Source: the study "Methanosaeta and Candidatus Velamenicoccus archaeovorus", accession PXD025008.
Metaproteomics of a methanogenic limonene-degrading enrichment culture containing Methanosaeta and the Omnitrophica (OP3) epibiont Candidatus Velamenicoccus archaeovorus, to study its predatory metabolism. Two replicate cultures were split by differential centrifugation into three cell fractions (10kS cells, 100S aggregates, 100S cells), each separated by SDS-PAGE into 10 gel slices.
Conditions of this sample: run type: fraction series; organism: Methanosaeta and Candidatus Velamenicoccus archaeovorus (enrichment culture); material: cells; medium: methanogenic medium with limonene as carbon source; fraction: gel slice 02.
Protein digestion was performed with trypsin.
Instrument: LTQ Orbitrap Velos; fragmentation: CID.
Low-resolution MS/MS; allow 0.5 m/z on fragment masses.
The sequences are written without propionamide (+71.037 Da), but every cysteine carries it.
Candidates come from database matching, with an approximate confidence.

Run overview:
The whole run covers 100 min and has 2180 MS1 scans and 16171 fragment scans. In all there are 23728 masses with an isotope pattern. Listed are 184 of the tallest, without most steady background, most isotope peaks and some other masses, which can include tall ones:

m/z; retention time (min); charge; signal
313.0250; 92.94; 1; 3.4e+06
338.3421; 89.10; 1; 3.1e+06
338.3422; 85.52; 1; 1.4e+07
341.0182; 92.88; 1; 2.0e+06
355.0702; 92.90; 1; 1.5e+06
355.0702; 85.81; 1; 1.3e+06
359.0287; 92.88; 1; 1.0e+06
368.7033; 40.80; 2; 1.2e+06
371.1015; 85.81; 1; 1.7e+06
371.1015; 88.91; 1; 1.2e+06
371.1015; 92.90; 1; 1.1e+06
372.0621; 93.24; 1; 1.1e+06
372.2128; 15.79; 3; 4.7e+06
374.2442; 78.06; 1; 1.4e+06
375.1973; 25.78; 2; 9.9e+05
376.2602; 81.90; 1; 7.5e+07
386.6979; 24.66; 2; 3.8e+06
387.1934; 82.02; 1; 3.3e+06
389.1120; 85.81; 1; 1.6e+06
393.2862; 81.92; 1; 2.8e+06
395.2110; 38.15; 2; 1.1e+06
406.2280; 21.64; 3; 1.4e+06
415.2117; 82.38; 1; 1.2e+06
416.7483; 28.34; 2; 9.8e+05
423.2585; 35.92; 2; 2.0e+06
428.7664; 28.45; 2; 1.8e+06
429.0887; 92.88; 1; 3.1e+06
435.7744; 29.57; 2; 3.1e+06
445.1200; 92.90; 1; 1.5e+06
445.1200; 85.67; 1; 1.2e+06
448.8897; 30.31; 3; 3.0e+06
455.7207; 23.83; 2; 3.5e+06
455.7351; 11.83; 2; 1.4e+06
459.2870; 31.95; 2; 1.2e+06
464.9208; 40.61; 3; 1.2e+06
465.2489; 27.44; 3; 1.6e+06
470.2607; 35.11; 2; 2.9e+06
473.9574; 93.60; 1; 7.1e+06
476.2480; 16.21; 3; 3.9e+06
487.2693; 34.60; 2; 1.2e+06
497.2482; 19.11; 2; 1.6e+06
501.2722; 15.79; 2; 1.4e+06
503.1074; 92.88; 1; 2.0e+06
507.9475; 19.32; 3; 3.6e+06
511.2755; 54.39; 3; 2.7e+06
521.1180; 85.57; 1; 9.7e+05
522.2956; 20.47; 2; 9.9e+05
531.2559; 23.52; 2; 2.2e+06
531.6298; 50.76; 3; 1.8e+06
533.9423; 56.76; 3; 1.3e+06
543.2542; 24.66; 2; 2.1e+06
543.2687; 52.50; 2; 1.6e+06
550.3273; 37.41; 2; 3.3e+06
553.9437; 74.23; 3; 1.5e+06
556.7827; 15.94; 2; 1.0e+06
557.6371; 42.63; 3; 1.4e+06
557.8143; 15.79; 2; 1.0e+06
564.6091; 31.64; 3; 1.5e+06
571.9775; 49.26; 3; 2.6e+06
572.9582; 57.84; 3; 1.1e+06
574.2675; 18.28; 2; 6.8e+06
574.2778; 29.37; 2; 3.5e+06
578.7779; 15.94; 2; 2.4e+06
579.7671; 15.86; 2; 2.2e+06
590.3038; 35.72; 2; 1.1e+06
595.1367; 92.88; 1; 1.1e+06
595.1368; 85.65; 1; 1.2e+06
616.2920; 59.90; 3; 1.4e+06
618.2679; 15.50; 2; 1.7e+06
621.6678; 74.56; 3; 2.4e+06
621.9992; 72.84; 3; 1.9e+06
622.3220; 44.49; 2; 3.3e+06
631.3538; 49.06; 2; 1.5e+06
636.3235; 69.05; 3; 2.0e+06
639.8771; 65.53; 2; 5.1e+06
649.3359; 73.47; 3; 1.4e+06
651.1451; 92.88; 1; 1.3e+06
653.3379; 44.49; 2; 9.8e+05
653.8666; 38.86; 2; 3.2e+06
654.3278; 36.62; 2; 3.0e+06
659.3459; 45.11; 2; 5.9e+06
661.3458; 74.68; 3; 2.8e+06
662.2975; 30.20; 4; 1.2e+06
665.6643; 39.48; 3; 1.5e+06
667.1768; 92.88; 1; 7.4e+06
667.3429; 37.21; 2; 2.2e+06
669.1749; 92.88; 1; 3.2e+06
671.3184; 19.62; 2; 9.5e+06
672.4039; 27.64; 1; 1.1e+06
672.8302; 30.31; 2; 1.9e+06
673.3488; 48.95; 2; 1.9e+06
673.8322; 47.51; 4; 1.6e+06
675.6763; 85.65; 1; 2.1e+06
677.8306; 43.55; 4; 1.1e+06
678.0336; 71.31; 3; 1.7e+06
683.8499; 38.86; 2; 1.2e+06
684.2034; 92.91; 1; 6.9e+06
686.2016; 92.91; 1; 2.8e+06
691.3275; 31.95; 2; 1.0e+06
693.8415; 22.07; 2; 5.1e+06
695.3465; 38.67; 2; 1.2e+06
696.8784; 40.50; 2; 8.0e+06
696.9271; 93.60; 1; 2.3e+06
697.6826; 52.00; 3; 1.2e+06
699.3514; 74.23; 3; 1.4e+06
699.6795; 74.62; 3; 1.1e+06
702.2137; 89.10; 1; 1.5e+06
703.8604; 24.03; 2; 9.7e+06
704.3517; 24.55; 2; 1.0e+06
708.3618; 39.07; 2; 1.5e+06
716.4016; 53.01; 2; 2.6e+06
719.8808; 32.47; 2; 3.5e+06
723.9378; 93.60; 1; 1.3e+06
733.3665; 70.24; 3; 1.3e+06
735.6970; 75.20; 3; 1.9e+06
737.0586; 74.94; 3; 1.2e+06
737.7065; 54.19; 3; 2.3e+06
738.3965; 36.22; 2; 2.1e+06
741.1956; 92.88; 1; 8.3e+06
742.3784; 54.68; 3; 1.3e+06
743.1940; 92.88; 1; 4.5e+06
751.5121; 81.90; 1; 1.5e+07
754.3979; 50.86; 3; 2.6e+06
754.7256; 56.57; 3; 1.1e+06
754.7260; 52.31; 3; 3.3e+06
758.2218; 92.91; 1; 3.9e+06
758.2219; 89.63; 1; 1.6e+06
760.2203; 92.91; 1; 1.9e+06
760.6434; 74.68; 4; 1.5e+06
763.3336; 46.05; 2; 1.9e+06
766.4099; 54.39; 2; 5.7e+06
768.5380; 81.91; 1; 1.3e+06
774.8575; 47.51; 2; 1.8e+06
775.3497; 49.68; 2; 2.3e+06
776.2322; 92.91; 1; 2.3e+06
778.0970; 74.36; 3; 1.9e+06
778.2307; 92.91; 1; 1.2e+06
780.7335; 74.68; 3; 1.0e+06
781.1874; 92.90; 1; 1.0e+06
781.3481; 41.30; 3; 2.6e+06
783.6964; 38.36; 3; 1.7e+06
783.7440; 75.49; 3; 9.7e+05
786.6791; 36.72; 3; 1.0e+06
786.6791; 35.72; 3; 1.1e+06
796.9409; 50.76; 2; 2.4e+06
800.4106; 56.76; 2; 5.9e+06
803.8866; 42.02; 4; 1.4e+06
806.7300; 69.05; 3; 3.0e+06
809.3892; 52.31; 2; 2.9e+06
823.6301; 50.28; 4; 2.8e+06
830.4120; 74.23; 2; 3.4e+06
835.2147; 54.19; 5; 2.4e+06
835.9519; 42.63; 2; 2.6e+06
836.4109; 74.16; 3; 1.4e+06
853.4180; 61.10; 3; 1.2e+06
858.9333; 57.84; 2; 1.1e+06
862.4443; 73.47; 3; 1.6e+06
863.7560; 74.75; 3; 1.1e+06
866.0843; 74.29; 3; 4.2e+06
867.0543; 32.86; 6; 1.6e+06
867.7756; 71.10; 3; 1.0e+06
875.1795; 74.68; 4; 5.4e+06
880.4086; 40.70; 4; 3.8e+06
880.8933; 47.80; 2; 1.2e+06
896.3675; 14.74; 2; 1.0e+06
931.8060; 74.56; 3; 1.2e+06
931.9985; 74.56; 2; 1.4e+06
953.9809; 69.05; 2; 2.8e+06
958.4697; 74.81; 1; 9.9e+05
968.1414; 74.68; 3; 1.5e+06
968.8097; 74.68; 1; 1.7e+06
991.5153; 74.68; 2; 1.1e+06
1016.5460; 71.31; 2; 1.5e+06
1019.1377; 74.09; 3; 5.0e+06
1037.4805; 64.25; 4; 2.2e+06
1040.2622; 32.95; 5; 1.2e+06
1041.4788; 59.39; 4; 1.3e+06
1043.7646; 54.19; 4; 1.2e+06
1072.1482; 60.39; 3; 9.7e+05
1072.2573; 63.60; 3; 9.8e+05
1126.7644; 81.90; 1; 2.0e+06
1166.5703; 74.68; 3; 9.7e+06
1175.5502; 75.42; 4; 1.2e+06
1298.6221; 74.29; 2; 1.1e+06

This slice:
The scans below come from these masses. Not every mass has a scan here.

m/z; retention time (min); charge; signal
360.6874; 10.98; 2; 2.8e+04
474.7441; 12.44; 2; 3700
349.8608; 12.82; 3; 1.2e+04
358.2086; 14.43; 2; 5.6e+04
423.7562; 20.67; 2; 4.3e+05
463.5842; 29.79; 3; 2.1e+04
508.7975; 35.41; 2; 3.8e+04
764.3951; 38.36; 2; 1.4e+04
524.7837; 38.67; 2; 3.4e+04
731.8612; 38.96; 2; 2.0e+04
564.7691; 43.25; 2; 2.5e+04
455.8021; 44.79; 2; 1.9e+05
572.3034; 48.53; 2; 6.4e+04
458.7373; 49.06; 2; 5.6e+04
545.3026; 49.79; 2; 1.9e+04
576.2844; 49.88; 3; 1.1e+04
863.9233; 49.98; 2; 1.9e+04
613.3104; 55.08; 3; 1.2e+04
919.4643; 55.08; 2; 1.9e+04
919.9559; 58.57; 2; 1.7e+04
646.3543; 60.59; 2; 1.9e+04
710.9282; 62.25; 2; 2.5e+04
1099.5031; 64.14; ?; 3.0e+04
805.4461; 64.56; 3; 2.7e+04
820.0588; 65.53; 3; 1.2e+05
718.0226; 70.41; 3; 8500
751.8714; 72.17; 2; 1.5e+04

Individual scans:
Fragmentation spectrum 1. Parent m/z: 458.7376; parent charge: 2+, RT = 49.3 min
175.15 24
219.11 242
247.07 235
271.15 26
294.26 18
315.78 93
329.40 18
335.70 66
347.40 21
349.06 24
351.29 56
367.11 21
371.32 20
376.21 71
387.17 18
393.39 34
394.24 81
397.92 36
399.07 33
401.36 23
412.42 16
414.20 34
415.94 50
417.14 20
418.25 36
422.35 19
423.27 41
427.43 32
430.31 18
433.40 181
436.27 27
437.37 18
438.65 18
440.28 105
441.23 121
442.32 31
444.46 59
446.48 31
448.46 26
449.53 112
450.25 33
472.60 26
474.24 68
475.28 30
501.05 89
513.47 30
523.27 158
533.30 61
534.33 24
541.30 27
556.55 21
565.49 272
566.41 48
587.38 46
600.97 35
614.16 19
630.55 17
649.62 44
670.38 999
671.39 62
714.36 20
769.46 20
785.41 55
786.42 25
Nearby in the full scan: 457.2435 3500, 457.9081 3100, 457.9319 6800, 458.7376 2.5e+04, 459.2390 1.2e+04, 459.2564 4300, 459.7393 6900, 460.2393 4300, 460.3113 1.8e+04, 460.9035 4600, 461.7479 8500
Ion assignments:
m/z 175.15: y1 +R
m/z 523.27: y4 +FSN
m/z 670.38: y5 +F
m/z 769.46: y6 +V
m/z 247.07: b2 +FV
m/z 394.24: b3 +F
m/z 541.30: b4 +F
m/z 271.15: y2-H2O
m/z 219.11: a2
m/z 449.53: prec-H2O++
m/z 671.39: y5 M+1
Matches:
1) FVFFSNR | 95%

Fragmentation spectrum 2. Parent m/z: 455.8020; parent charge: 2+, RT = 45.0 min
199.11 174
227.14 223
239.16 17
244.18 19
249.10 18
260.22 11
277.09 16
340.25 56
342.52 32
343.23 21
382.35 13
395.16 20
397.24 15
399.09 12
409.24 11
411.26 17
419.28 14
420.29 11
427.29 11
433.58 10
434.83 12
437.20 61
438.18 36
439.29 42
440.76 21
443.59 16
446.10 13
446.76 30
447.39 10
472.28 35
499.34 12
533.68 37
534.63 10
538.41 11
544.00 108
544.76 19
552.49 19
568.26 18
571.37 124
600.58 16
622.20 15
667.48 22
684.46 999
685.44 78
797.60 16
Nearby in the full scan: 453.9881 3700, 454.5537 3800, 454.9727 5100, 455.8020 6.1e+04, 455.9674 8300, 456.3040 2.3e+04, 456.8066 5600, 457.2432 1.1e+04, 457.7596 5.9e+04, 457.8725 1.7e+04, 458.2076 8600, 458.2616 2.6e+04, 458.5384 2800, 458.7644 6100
Ion assignments:
m/z 343.23: y3 +VPK
m/z 472.28: y4 +E
m/z 571.37: y5 +V
m/z 684.46: y6 +L
m/z 227.14: b2 +LI
m/z 340.25: b3 +L
m/z 439.29: b4 +V
m/z 667.48: b6 +EV
m/z 199.11: a2
m/z 446.76: prec-H2O++
m/z 685.44: y6 M+1
Matches:
1) LILVEVPK | 99%

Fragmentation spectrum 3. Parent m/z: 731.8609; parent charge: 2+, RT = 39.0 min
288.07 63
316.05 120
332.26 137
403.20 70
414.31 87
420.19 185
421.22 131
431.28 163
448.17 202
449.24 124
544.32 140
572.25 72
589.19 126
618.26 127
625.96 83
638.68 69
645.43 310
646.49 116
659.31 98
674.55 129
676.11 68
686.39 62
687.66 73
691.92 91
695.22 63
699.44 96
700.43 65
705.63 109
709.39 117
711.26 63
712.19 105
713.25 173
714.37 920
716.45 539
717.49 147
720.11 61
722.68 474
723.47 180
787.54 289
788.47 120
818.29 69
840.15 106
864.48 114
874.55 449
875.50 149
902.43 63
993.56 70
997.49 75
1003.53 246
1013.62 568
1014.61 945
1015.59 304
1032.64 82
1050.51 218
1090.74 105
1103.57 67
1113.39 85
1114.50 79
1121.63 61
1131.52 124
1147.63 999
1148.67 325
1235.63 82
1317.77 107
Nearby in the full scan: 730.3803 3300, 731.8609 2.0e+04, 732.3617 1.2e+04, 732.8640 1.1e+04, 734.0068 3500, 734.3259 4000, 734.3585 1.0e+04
Ion assignments:
m/z 332.26: y3 +NAK
m/z 431.28: y4 +V
m/z 544.32: y5 +L
m/z 645.43: y6 +T
m/z 716.45: y7 +A
m/z 787.54: y8 +A
m/z 874.55: y9 +S
m/z 1003.53: y10 +E
m/z 1090.74: y11 +S
m/z 1147.63: y12 +G
m/z 316.05: b2 +WE
m/z 589.19: b5 +GSE
m/z 818.29: b8 +SAA
m/z 1032.64: b10 +TL
m/z 1131.52: b11 +V
m/z 414.31: y4-NH3
m/z 699.44: y7-NH3
m/z 572.25: b5-NH3
m/z 902.43: b9-NH3
m/z 288.07: a2
m/z 1103.57: a11
m/z 722.68: prec-H2O++
m/z 646.49: y6 M+1
m/z 717.49: y7 M+1
m/z 788.47: y8 M+1
m/z 875.50: y9 M+1
m/z 1148.67: y12 M+1
Matches:
1) WEGSESAATLVNAK | 99%

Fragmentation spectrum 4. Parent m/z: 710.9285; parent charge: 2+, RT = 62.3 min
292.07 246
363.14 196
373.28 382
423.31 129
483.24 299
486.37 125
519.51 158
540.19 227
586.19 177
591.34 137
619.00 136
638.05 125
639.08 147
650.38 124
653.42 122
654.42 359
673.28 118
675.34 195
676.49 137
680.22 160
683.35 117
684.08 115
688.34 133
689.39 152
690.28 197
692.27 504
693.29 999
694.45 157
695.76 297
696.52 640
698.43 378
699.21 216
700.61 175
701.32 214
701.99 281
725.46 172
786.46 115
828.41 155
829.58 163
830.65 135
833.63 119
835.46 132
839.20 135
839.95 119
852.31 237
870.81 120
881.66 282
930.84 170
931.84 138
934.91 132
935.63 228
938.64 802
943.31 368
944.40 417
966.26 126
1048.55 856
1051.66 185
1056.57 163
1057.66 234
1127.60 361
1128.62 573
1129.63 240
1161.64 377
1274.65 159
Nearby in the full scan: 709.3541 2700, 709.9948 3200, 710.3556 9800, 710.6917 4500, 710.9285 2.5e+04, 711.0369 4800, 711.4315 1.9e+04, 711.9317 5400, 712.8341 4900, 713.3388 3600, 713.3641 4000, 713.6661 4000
Ion assignments:
m/z 373.28: y3 +ILK
m/z 486.37: y4 +I
m/z 696.52: y6 +PI
m/z 881.66: y8 +GQ
m/z 938.64: y9 +G
m/z 1051.66: y10 +L
m/z 619.00: y12++ +GQ
m/z 654.42: y13++ +A
m/z 483.24: b5
m/z 540.19: b6 +G
m/z 725.46: b8 +GQ
m/z 935.63: b10 +PI
m/z 1048.55: b11 +I
m/z 1161.64: b12 +I
m/z 1274.65: b13 +L
m/z 701.99: prec-H2O++
Matches:
1) (ac)-AAGQLGGQPIIILK | 99%

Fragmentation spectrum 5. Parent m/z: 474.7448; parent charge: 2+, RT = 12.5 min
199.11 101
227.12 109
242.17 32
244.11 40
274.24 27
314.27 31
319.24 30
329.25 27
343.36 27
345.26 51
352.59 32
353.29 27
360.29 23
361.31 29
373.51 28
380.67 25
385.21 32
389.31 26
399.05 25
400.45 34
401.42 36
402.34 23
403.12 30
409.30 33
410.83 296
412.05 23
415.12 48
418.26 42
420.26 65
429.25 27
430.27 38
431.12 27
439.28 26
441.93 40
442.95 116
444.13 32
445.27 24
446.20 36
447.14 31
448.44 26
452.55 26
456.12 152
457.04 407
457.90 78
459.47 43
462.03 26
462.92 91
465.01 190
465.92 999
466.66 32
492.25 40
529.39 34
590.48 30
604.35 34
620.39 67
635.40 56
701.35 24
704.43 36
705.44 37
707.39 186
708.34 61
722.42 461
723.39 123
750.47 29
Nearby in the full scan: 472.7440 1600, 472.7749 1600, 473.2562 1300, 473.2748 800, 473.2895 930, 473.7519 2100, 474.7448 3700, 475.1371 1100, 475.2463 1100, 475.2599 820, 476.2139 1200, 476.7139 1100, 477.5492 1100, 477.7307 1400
Ion assignments:
m/z 244.11: y2 +PK
m/z 345.26: y3 +T
m/z 492.25: y4 +M(ox)
m/z 620.39: y5 +Q
m/z 707.39: y6 +S
m/z 410.83: y7++ +L
m/z 242.17: b3 +GAL
m/z 329.25: b4 +S
m/z 604.35: b6 +QM(ox)
m/z 705.44: b7 +T
m/z 227.12: y2-NH3
m/z 439.28: b5-H2O
m/z 465.92: prec-H2O++
m/z 708.34: y6 M+1
Matches:
1) GALSQM(ox)TPK | 99%

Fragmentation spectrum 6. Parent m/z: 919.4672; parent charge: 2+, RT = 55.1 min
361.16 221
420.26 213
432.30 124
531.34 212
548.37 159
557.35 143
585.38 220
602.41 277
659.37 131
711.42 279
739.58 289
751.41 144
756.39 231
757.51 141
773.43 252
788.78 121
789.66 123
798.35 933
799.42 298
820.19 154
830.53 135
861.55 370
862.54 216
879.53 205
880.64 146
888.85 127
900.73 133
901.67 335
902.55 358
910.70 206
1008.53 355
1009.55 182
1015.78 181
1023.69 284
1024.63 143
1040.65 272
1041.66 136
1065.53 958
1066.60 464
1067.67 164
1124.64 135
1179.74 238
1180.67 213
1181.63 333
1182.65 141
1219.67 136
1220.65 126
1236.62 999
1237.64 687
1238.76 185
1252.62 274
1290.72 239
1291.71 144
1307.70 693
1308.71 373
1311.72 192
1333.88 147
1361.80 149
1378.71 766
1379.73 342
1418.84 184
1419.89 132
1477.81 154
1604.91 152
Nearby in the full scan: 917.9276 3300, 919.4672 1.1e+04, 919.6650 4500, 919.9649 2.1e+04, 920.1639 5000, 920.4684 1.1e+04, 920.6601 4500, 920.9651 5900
Ion assignments:
m/z 420.26: y3 +WSK
m/z 548.37: y4 +Q
m/z 711.42: y5 +Y
m/z 798.35: y6 +S
m/z 1008.53: y8 +PI
m/z 1065.53: y9 +G
m/z 1179.74: y10 +N
m/z 1236.62: y11 +G
m/z 1307.70: y12 +A
m/z 1378.71: y13 +A
m/z 1477.81: y14 +V
m/z 739.58: y14++
m/z 361.16: b3 +FNV
m/z 531.34: b5 +VA
m/z 602.41: b6 +A
m/z 659.37: b7 +G
m/z 773.43: b8 +N
m/z 830.53: b9 +G
m/z 1040.65: b11 +PI
m/z 1290.72: b13 +SY
m/z 1418.84: b14 +Q
m/z 1604.91: b15 +W
m/z 585.38: b6-NH3
m/z 756.39: b8-NH3
m/z 432.30: a4
m/z 910.70: prec-H2O++
m/z 757.51: b8-NH3 M+1
m/z 799.42: y6 M+1
m/z 1009.55: y8 M+1
m/z 1041.66: b11 M+1
m/z 1066.60: y9 M+1
m/z 1180.67: y10 M+1
m/z 1237.64: y11 M+1
m/z 1291.71: b13 M+1
m/z 1308.71: y12 M+1
m/z 1379.73: y13 M+1
m/z 1419.89: b14 M+1
Matches:
1) FNVVAAGNGPISYQWSK | 99%

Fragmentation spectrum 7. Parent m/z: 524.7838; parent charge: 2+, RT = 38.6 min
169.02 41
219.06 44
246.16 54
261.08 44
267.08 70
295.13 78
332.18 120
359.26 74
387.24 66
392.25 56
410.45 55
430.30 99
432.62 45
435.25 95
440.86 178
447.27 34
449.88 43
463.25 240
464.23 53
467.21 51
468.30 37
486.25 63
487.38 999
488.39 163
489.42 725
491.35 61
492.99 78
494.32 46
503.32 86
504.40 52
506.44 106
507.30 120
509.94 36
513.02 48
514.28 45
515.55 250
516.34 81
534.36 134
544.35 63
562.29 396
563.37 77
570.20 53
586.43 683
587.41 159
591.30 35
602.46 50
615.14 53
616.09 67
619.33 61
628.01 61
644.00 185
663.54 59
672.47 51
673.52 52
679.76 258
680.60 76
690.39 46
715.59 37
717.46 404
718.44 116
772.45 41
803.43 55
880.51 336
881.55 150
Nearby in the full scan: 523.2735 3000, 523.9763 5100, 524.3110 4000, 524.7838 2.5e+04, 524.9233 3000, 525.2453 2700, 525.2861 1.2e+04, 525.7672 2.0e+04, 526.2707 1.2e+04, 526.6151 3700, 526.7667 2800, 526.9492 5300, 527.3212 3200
Ion assignments:
m/z 246.16: y2 +AR
m/z 359.26: y3 +L
m/z 430.30: y4 +A
m/z 487.38: y5 +G
m/z 586.43: y6 +V
m/z 717.46: y7 +M
m/z 880.51: y8 +Y
m/z 440.86: y8++
m/z 489.42: y9++ +P
m/z 332.18: b3 +APY
m/z 463.25: b4 +M
m/z 562.29: b5 +V
m/z 619.33: b6 +G
m/z 690.39: b7 +A
m/z 803.43: b8 +L
m/z 544.35: b5-H2O
m/z 435.25: a4
m/z 534.36: a5
m/z 591.30: a6
m/z 464.23: b4 M+1
m/z 488.39: y5 M+1
m/z 563.37: b5 M+1
m/z 587.41: y6 M+1
m/z 718.44: y7 M+1
m/z 881.55: y8 M+1
Matches:
1) APYMVGALAR | 99%

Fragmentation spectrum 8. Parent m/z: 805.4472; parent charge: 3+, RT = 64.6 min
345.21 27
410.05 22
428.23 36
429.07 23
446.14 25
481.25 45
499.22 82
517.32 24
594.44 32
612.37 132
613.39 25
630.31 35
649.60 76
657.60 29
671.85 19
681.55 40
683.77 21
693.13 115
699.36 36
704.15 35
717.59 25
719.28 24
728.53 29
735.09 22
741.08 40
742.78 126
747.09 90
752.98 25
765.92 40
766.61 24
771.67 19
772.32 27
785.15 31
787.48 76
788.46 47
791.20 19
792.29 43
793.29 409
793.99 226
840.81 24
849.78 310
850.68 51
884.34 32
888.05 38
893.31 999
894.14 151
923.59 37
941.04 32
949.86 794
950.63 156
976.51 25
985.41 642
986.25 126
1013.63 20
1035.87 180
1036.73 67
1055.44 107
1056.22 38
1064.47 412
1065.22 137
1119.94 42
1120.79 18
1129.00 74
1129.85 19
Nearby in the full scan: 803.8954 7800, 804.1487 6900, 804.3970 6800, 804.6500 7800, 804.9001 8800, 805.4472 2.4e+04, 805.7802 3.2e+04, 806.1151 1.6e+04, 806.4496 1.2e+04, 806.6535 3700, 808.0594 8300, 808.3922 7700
Ion assignments:
m/z 728.53: y7
m/z 649.60: y13++
m/z 693.13: y14++ +S
m/z 742.78: y15++ +V
m/z 793.29: y16++ +T
m/z 849.78: y17++ +L
m/z 893.31: y18++ +S
m/z 949.86: y19++ +L
m/z 985.41: y20++ +A
m/z 1064.47: y22++ +GT
m/z 446.14: b5
m/z 517.32: b6 +A
m/z 630.31: b7 +L
m/z 428.23: b5-H2O
m/z 499.22: b6-H2O
m/z 699.36: b8-H2O
m/z 747.09: y23-H2O+++ or y23-NH3+++
m/z 1035.87: y21++ or b22++
m/z 1055.44: y22-H2O++ or y22-NH3++
Matches:
1) TGEGTALSLTVSGAVVDKAAQIAVR | 99%

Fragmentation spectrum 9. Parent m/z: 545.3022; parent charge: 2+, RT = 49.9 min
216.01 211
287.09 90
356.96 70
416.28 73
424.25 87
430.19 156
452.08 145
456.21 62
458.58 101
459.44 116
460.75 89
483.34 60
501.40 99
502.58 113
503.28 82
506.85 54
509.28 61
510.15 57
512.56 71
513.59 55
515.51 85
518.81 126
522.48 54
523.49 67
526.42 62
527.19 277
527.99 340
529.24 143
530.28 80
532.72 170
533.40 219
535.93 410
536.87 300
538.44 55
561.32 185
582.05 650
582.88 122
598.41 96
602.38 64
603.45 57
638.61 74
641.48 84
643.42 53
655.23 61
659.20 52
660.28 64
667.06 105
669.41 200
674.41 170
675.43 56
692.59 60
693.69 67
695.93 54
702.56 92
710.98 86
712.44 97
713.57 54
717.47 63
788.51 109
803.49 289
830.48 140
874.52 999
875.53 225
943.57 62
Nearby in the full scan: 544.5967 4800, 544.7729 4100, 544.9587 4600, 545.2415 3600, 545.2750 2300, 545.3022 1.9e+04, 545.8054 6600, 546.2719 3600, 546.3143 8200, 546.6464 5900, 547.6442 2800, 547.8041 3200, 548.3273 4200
Ion assignments:
m/z 430.19: y4
m/z 561.32: y5 +M
m/z 674.41: y6 +I
m/z 803.49: y7 +E
m/z 874.52: y8 +A
m/z 216.01: b2 +SQ
m/z 287.09: b3 +A
m/z 416.28: b4 +E
m/z 529.24: b5 +I
m/z 660.28: b6 +M
m/z 830.48: b8 +GL
m/z 943.57: b9 +L
m/z 535.93: prec-H2O++
m/z 675.43: y6 M+1
m/z 875.53: y8 M+1
Matches:
1) SQAEIMGLLK | 99%

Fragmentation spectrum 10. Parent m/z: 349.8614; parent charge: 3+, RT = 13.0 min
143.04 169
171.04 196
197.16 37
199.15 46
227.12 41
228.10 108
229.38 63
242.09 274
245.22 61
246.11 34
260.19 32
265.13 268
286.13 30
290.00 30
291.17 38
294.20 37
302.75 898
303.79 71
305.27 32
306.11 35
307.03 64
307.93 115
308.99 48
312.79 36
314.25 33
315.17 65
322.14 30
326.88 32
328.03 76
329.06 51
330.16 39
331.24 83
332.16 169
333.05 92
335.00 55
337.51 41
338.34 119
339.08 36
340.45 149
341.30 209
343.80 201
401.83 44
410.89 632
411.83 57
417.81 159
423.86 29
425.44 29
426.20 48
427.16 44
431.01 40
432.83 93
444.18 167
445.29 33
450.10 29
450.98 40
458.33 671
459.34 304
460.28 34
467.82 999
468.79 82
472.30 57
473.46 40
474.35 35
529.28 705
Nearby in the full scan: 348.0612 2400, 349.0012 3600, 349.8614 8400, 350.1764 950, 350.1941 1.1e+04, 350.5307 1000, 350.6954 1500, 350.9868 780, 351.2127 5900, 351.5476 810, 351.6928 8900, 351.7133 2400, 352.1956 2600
Ion assignments:
m/z 260.19: y2 +LK
m/z 302.75: y5++ +DKT
m/z 410.89: y7++ +TD
m/z 467.82: y8++ +N
m/z 228.10: b2 +IN
m/z 444.18: b4 +TD
m/z 445.29: b4 M+1
Matches:
1) INTDDKTLK | 85%

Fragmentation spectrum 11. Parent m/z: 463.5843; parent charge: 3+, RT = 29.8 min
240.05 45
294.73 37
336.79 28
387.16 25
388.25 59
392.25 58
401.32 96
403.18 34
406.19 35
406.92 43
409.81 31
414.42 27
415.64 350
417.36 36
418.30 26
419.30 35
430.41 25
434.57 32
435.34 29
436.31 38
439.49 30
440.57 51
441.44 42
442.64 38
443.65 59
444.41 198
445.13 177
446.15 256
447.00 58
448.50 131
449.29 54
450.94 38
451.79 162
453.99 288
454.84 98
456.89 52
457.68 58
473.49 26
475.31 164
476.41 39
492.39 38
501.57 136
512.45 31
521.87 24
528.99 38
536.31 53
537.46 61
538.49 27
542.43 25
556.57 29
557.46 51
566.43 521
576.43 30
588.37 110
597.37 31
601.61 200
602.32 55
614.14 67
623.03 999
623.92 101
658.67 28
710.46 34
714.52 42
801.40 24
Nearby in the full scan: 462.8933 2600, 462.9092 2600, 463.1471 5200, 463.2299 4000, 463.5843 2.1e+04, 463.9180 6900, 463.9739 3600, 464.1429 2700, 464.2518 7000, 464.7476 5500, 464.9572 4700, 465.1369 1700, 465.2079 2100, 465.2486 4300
Ion assignments:
m/z 388.25: y4
m/z 475.31: y5 +S
m/z 588.37: y6 +L
m/z 566.43: y10++
m/z 623.03: y11++ +L
m/z 415.64: y11+++
m/z 387.16: b4
m/z 801.40: b7 +REE
m/z 401.32: b7++
m/z 501.57: b9++ or y9++
m/z 476.41: y5 M+1
Matches:
1) GSLEREELSGAIK | 99%

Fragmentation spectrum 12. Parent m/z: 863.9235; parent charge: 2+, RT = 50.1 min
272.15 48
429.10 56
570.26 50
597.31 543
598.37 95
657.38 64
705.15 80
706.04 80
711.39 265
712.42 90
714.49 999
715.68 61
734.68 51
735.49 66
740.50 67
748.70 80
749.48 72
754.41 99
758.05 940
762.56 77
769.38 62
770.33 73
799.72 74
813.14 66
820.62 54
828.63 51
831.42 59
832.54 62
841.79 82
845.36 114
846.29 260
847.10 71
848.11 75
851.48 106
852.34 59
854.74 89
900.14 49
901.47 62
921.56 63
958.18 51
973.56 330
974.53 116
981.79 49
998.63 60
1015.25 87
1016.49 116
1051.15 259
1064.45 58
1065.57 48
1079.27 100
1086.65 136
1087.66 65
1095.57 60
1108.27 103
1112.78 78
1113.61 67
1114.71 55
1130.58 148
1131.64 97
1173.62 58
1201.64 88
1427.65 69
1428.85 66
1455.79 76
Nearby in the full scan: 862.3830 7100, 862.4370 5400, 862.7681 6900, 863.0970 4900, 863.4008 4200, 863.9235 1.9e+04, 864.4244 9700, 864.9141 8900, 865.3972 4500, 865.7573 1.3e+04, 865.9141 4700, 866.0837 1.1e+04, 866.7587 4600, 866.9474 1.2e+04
Ion assignments:
m/z 597.31: y5
m/z 711.39: y6 +N
m/z 973.56: y8 +DF
m/z 1086.65: y9 +I
m/z 1201.64: y10 +D
m/z 1427.65: y12 +PE
m/z 714.49: y12++
m/z 758.05: y13++ +S
m/z 754.41: b7
m/z 1016.49: b9 +DF
m/z 1130.58: b10 +N
m/z 1455.79: b13 +PNN
m/z 851.48: b8-H2O
m/z 998.63: b9-H2O
m/z 854.74: prec-H2O++
m/z 598.37: y5 M+1
m/z 712.42: y6 M+1
m/z 852.34: b8-H2O M+1
m/z 974.53: y8 M+1
m/z 1087.66: y9 M+1
m/z 1131.64: b10 M+1
Matches:
1) LVSPEDIDFNPNNPR | 99%

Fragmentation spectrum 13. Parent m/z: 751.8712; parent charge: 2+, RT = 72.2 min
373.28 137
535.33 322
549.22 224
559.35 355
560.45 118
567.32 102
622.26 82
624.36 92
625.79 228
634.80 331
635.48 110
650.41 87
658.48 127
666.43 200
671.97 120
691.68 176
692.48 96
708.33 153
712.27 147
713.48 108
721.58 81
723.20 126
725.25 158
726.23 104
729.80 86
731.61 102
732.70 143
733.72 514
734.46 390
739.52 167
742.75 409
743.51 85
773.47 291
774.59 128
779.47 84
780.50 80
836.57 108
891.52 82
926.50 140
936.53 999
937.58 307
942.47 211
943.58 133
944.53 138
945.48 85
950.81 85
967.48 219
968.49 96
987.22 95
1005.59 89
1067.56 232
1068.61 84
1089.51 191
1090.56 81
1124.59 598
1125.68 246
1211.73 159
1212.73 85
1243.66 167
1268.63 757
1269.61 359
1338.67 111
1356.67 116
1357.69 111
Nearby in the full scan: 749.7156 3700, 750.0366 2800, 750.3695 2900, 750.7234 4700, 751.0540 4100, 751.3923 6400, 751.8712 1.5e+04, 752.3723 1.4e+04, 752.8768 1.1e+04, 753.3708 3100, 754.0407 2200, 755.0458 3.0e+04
Ion assignments:
m/z 373.28: y3 +LLK
m/z 559.35: y4 +W
m/z 658.48: y5 +V
m/z 773.47: y6 +D
m/z 936.53: y7 +Y
m/z 1067.56: y8 +M
m/z 1124.59: y9 +G
m/z 1211.73: y10 +S
m/z 1268.63: y11 +G
m/z 634.80: y11++
m/z 708.33: y12++ +F
m/z 567.32: b6
m/z 944.53: b9 +YDV
m/z 1243.66: b11 +WL
m/z 1356.67: b12 +L
m/z 549.22: b6-H2O
m/z 712.27: b7-H2O
m/z 1338.67: b12-H2O
m/z 742.75: prec-H2O++
m/z 560.45: y4 M+1
m/z 774.59: y6 M+1
m/z 937.58: y7 M+1
m/z 945.48: b9 M+1
m/z 1068.61: y8 M+1
m/z 1125.68: y9 M+1
m/z 1212.73: y10 M+1
m/z 1269.61: y11 M+1
m/z 1357.69: b12 M+1
Matches:
1) SFGSGMYDVWLLK | 99%

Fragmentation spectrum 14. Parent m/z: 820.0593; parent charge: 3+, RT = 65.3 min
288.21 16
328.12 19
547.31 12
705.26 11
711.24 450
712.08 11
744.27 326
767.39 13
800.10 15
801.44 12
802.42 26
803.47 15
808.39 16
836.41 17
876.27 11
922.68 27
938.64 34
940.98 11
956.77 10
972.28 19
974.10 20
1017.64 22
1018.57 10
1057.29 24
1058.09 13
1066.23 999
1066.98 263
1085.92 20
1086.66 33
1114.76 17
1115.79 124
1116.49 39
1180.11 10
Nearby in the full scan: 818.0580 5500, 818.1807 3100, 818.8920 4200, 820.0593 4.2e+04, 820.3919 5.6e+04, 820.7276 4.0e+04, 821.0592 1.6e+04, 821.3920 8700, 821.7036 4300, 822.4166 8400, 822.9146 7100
Ion assignments:
m/z 1086.66: y10
m/z 938.64: y16++
m/z 974.10: y17++ +A
m/z 1017.64: y18++ +S
m/z 1066.23: y19++ +P
m/z 711.24: y19+++
m/z 1115.79: y20++ +V
m/z 744.27: y20+++
m/z 1085.92: b20++
m/z 1057.29: y19-H2O++
Matches:
1) VEVPSANIDFWNHISSDGSDIR | 99%

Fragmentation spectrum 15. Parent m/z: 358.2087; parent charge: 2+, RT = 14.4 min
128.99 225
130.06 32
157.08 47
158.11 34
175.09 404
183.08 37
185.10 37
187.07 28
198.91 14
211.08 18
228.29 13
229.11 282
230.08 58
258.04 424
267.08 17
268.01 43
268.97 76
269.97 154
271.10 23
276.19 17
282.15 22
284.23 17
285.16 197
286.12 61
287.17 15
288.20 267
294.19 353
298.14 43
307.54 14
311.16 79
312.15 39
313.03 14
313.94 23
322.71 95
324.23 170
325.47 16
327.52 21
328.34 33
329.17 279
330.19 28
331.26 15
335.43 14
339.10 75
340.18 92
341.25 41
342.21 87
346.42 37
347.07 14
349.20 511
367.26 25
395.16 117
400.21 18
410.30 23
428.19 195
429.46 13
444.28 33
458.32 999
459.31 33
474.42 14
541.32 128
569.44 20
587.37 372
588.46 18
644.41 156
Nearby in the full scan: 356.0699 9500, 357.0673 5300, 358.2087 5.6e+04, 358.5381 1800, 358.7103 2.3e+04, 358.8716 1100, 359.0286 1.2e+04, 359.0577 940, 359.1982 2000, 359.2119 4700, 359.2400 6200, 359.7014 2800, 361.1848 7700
Ion assignments:
m/z 175.09: y1 +R
m/z 288.20: y2 +I
m/z 458.32: y4 +VA
m/z 587.37: y5 +E
m/z 294.19: y5++
m/z 644.41: y6 +G
m/z 322.71: y6++
m/z 128.99: b2 +AG
m/z 258.04: b3 +E
m/z 428.19: b5 +VA
m/z 541.32: b6 +I
m/z 157.08: y1-H2O
m/z 342.21: y3-NH3
m/z 285.16: y5-H2O++
m/z 339.10: b4-H2O
m/z 329.17: a4
m/z 349.20: prec-H2O++
m/z 459.31: y4 M+1
m/z 588.46: y5 M+1
Matches:
1) AGEVAIR | 75%

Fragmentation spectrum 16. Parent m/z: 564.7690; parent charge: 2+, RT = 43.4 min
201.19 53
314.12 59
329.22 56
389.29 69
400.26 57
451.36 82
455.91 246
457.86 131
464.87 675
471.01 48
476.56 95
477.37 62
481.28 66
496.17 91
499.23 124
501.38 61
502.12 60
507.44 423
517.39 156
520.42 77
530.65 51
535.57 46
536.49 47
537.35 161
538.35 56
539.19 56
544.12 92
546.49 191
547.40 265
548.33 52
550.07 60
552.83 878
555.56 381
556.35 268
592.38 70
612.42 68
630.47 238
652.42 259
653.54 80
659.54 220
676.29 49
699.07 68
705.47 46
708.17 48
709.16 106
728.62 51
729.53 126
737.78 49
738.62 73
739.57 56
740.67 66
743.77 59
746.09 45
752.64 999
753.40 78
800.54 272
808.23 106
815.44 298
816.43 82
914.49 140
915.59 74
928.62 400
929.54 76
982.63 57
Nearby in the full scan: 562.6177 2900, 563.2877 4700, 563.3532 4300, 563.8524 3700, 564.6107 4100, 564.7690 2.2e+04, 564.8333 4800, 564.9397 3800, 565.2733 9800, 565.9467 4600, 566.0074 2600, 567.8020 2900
Ion assignments:
m/z 537.35: y5
m/z 652.42: y6 +D
m/z 815.44: y7 +Y
m/z 914.49: y8 +V
m/z 457.86: y8++
m/z 314.12: b3 +VDV
m/z 592.38: b5 +YD
m/z 555.56: prec-H2O++
m/z 538.35: y5 M+1
m/z 653.54: y6 M+1
m/z 816.43: y7 M+1
m/z 915.59: y8 M+1
Matches:
1) VDVYDGFTGR | 90%

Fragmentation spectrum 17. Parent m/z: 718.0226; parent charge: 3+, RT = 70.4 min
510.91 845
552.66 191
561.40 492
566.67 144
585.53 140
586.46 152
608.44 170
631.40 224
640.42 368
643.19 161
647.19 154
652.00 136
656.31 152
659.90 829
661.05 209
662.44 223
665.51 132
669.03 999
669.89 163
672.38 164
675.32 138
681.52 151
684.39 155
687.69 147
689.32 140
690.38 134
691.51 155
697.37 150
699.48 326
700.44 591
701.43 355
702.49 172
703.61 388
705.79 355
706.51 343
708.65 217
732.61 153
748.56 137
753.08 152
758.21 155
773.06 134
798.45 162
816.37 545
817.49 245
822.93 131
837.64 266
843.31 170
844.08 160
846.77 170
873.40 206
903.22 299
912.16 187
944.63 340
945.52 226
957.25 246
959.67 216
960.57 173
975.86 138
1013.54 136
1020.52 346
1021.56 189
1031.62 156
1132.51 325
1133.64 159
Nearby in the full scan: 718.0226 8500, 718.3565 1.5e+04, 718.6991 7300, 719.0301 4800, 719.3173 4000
Ion assignments:
m/z 662.44: y6
m/z 1020.52: y10
m/z 510.91: y10++
m/z 640.42: y13++ +SAT
m/z 669.03: y14++ +G
m/z 846.77: y17++ +ELL
m/z 912.16: y18++ +M
m/z 816.37: b7
m/z 873.40: b8 +G
m/z 1031.62: b10 +SA
m/z 1132.51: b11 +T
m/z 798.45: b7-H2O
m/z 561.40: y5 or y11++
m/z 817.49: b7 M+1
m/z 1021.56: y10 M+1
m/z 1133.64: b11 M+1
Matches:
1) SEIMELLGSATPGFGTQAQSK | 99%

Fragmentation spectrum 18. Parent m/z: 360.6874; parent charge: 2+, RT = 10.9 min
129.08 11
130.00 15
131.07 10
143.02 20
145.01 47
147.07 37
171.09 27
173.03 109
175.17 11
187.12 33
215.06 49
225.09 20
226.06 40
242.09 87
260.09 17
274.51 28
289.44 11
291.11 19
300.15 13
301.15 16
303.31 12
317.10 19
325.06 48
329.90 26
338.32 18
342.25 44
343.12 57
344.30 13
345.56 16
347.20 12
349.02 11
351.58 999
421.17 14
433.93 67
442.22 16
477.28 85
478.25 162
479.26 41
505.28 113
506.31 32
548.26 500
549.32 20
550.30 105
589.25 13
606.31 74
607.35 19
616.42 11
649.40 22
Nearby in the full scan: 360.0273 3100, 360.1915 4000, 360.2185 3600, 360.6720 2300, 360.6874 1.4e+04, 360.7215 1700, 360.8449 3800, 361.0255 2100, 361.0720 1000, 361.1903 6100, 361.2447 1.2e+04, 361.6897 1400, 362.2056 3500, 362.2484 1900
Ion assignments:
m/z 147.07: y1 +K
m/z 477.28: y4 +WSG
m/z 548.26: y5 +A
m/z 649.40: y6 +T
m/z 325.06: y6++
m/z 173.03: b2 +AT
m/z 187.12: y2-NH3
m/z 226.06: b3-H2O
m/z 145.01: a2
m/z 351.58: prec-H2O++
m/z 549.32: y5 M+1
Matches:
1) ATAWSGK | 75%

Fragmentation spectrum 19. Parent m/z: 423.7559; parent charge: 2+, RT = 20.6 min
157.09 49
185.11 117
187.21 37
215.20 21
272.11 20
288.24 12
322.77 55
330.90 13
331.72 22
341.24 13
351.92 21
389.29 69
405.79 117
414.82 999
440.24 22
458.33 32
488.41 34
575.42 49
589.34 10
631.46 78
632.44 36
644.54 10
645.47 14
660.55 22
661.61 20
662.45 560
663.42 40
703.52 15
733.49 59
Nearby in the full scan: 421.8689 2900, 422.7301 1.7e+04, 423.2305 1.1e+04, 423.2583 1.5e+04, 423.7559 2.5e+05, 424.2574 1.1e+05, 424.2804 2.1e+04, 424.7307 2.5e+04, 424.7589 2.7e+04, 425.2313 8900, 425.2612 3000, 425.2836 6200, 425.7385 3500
Ion assignments:
m/z 288.24: y2 +IR
m/z 389.29: y3 +T
m/z 488.41: y4 +V
m/z 575.42: y5 +S
m/z 662.45: y6 +S
m/z 331.72: y6++
m/z 733.49: y7 +A
m/z 185.11: b2 +IA
m/z 272.11: b3 +S
m/z 458.33: b5 +SV
m/z 322.77: y6-H2O++
m/z 341.24: b4-H2O
m/z 440.24: b5-H2O
m/z 414.82: prec-H2O++
m/z 663.42: y6 M+1
Matches:
1) IASSVTIR | 99%

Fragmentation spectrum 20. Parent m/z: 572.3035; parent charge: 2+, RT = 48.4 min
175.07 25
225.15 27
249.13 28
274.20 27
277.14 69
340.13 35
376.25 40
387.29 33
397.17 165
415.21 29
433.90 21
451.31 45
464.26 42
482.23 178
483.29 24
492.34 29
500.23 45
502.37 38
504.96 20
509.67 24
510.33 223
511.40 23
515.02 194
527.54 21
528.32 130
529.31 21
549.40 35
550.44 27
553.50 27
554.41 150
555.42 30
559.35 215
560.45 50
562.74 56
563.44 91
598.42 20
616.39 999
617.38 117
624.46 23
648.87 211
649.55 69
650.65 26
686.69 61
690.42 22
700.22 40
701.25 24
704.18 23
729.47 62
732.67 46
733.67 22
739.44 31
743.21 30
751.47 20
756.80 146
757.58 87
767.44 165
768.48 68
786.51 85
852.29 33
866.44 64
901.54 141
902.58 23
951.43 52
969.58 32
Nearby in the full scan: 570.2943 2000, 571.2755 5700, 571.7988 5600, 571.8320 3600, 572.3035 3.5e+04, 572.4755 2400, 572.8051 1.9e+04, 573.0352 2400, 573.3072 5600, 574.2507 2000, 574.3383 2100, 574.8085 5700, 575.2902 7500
Ion assignments:
m/z 175.07: y1 +R
m/z 274.20: y2 +V
m/z 502.37: y4 +DL
m/z 559.35: y5 +G
m/z 616.39: y6 +G
m/z 729.47: y7 +L
m/z 786.51: y8 +G
m/z 901.54: y9 +D
m/z 451.31: y9++
m/z 415.21: b4
m/z 528.32: b5 +L
m/z 969.58: b10
m/z 598.42: y6-H2O
m/z 225.15: b2-H2O
m/z 340.13: b3-H2O
m/z 397.17: b4-H2O
m/z 510.33: b5-H2O
m/z 739.44: b8-H2O
m/z 951.43: b10-H2O
m/z 563.44: prec-H2O++
m/z 511.40: b5-H2O M+1
m/z 529.31: b5 M+1
m/z 560.45: y5 M+1
m/z 617.38: y6 M+1
m/z 902.58: y9 M+1
Matches:
1) ELDGLGGDLVR | 99%

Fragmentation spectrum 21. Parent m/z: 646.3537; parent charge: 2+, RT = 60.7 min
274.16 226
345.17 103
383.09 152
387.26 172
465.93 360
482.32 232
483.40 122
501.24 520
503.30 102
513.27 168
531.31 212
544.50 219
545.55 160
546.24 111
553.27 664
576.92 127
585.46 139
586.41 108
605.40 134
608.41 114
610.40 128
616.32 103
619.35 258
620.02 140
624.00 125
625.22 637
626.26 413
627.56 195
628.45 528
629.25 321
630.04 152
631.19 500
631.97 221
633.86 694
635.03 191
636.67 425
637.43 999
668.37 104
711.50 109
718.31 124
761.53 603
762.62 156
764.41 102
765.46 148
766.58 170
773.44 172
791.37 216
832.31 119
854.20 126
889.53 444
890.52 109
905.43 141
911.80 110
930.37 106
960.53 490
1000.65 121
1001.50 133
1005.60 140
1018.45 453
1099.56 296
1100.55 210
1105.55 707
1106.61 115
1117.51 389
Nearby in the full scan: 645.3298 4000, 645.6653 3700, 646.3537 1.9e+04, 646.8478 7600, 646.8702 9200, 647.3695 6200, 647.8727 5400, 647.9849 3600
Ion assignments:
m/z 387.26: y3 +LVR
m/z 501.24: y4 +N
m/z 761.53: y6 +IF
m/z 889.53: y7 +Q
m/z 1105.55: y9 +SE
m/z 553.27: y9++
m/z 531.31: b5
m/z 791.37: b7 +IF
m/z 905.43: b8 +N
m/z 1117.51: b10 +LV
m/z 513.27: b5-H2O
m/z 773.44: b7-H2O
m/z 1099.56: b10-H2O
m/z 616.32: a6
m/z 274.16: b3 or y2
m/z 1001.50: b9-NH3 or y8-NH3
m/z 1018.45: y8 or b9
m/z 637.43: prec-H2O++
m/z 762.62: y6 M+1
m/z 890.52: y7 M+1
m/z 1106.61: y9 M+1
Matches:
1) SVSEQIFNLVR | 99%

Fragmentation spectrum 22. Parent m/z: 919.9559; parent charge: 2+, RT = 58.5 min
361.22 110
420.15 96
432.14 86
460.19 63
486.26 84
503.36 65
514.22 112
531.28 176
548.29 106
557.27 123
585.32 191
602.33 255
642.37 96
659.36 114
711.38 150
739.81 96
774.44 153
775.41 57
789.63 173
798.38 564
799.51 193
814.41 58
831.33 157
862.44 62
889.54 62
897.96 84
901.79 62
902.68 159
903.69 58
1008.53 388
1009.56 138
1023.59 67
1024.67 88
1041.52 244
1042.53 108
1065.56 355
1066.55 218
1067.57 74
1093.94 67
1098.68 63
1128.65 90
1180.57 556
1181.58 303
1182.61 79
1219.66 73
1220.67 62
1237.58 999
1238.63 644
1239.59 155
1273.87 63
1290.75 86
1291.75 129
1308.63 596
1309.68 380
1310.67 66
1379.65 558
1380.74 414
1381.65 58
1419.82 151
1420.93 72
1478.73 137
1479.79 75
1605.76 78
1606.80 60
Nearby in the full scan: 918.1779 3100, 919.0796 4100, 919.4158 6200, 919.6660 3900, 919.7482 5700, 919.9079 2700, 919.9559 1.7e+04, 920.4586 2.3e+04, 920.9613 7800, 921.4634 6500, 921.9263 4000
Relative to scan 6, this peptide measures about 0.98 Da heavier. Recurring here: that scan's b7, y3, y4, y5, y6, y8, y9 and y14++.
Ion assignments:
m/z 420.15: y3 +WSK
m/z 548.29: y4 +Q
m/z 711.38: y5 +Y
m/z 798.38: y6 +S
m/z 1008.53: y8 +PI
m/z 1065.56: y9 +G
m/z 1180.57: y10 +N(deam)
m/z 1237.58: y11 +G
m/z 1308.63: y12 +A
m/z 1379.65: y13 +A
m/z 1478.73: y14 +V
m/z 739.81: y14++
m/z 789.63: y15++ +V
m/z 361.22: b3 +FNV
m/z 460.19: b4 +V
m/z 531.28: b5 +A
m/z 602.33: b6 +A
m/z 659.36: b7 +G
m/z 774.44: b8 +N(deam)
m/z 831.33: b9 +G
m/z 1041.52: b11 +PI
m/z 1128.65: b12 +S
m/z 1291.75: b13 +Y
m/z 1419.82: b14 +Q
m/z 1605.76: b15 +W
m/z 1219.66: y11-H2O
m/z 514.22: b5-NH3
m/z 585.32: b6-NH3
m/z 642.37: b7-NH3
m/z 814.41: b9-NH3
m/z 1023.59: b11-H2O
m/z 503.36: a5
m/z 775.41: b8 M+1
m/z 799.51: y6 M+1
m/z 1009.56: y8 M+1
m/z 1042.53: b11 M+1
m/z 1066.55: y9 M+1
m/z 1181.58: y10 M+1
m/z 1220.67: y11-H2O M+1
m/z 1238.63: y11 M+1
m/z 1309.68: y12 M+1
m/z 1380.74: y13 M+1
m/z 1420.93: b14 M+1
m/z 1479.79: y14 M+1
m/z 1606.80: b15 M+1
Matches:
1) FNVVAAGN(deam)GPISYQWSK | 99%

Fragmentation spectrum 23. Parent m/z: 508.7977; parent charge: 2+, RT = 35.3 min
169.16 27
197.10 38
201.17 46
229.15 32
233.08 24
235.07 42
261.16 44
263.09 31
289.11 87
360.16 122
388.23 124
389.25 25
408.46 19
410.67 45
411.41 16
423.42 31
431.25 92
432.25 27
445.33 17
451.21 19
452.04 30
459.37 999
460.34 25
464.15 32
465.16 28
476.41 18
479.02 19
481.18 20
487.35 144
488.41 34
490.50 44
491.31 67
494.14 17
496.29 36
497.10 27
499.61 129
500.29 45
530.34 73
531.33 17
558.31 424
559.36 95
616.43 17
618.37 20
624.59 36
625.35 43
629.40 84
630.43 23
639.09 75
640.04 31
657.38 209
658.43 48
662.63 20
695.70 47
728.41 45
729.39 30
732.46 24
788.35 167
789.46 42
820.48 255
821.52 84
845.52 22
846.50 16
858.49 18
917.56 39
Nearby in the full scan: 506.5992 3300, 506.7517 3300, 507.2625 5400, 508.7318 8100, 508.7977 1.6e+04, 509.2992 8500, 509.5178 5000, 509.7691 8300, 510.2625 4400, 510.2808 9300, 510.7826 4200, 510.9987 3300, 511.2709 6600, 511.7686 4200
Ion assignments:
m/z 289.11: y3 +GGR
m/z 388.23: y4 +V
m/z 487.35: y5 +V
m/z 558.31: y6 +A
m/z 657.38: y7 +V
m/z 820.48: y8 +Y
m/z 917.56: y9 +P
m/z 197.10: b2 +VP
m/z 360.16: b3 +Y
m/z 530.34: b5 +VA
m/z 629.40: b6 +V
m/z 728.41: b7 +V
m/z 169.16: a2
m/z 431.25: a4
m/z 459.37: y9++ or b4
m/z 499.61: prec-H2O++
m/z 389.25: y4 M+1
m/z 488.41: y5 M+1
m/z 531.33: b5 M+1
m/z 559.36: y6 M+1
m/z 630.43: b6 M+1
m/z 658.43: y7 M+1
m/z 821.52: y8 M+1
Matches:
1) VPYVAVVGGR | 99%

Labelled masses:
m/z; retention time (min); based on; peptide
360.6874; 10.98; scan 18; ATAWSGK (uncertain)
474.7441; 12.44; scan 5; GALSQM(ox)TPK
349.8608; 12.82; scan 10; INTDDKTLK
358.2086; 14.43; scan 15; AGEVAIR (uncertain)
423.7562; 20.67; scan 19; IASSVTIR
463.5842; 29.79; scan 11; GSLEREELSGAIK
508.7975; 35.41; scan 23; VPYVAVVGGR
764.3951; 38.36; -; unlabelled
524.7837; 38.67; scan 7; APYMVGALAR
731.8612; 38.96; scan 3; WEGSESAATLVNAK
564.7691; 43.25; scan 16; VDVYDGFTGR
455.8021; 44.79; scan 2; LILVEVPK
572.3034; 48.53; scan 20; ELDGLGGDLVR
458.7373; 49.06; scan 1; FVFFSNR
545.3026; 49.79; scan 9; SQAEIMGLLK
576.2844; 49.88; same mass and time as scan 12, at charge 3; LVSPEDIDFNPNNPR
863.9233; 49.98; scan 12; LVSPEDIDFNPNNPR
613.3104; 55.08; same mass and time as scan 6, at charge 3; FNVVAAGNGPISYQWSK
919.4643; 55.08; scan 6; FNVVAAGNGPISYQWSK
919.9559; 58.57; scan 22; FNVVAAGN(deam)GPISYQWSK
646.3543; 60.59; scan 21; SVSEQIFNLVR
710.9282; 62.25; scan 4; (ac)-AAGQLGGQPIIILK
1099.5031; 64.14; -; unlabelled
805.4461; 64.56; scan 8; TGEGTALSLTVSGAVVDKAAQIAVR
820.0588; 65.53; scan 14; VEVPSANIDFWNHISSDGSDIR
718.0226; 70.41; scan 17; SEIMELLGSATPGFGTQAQSK
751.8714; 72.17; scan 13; SFGSGMYDVWLLK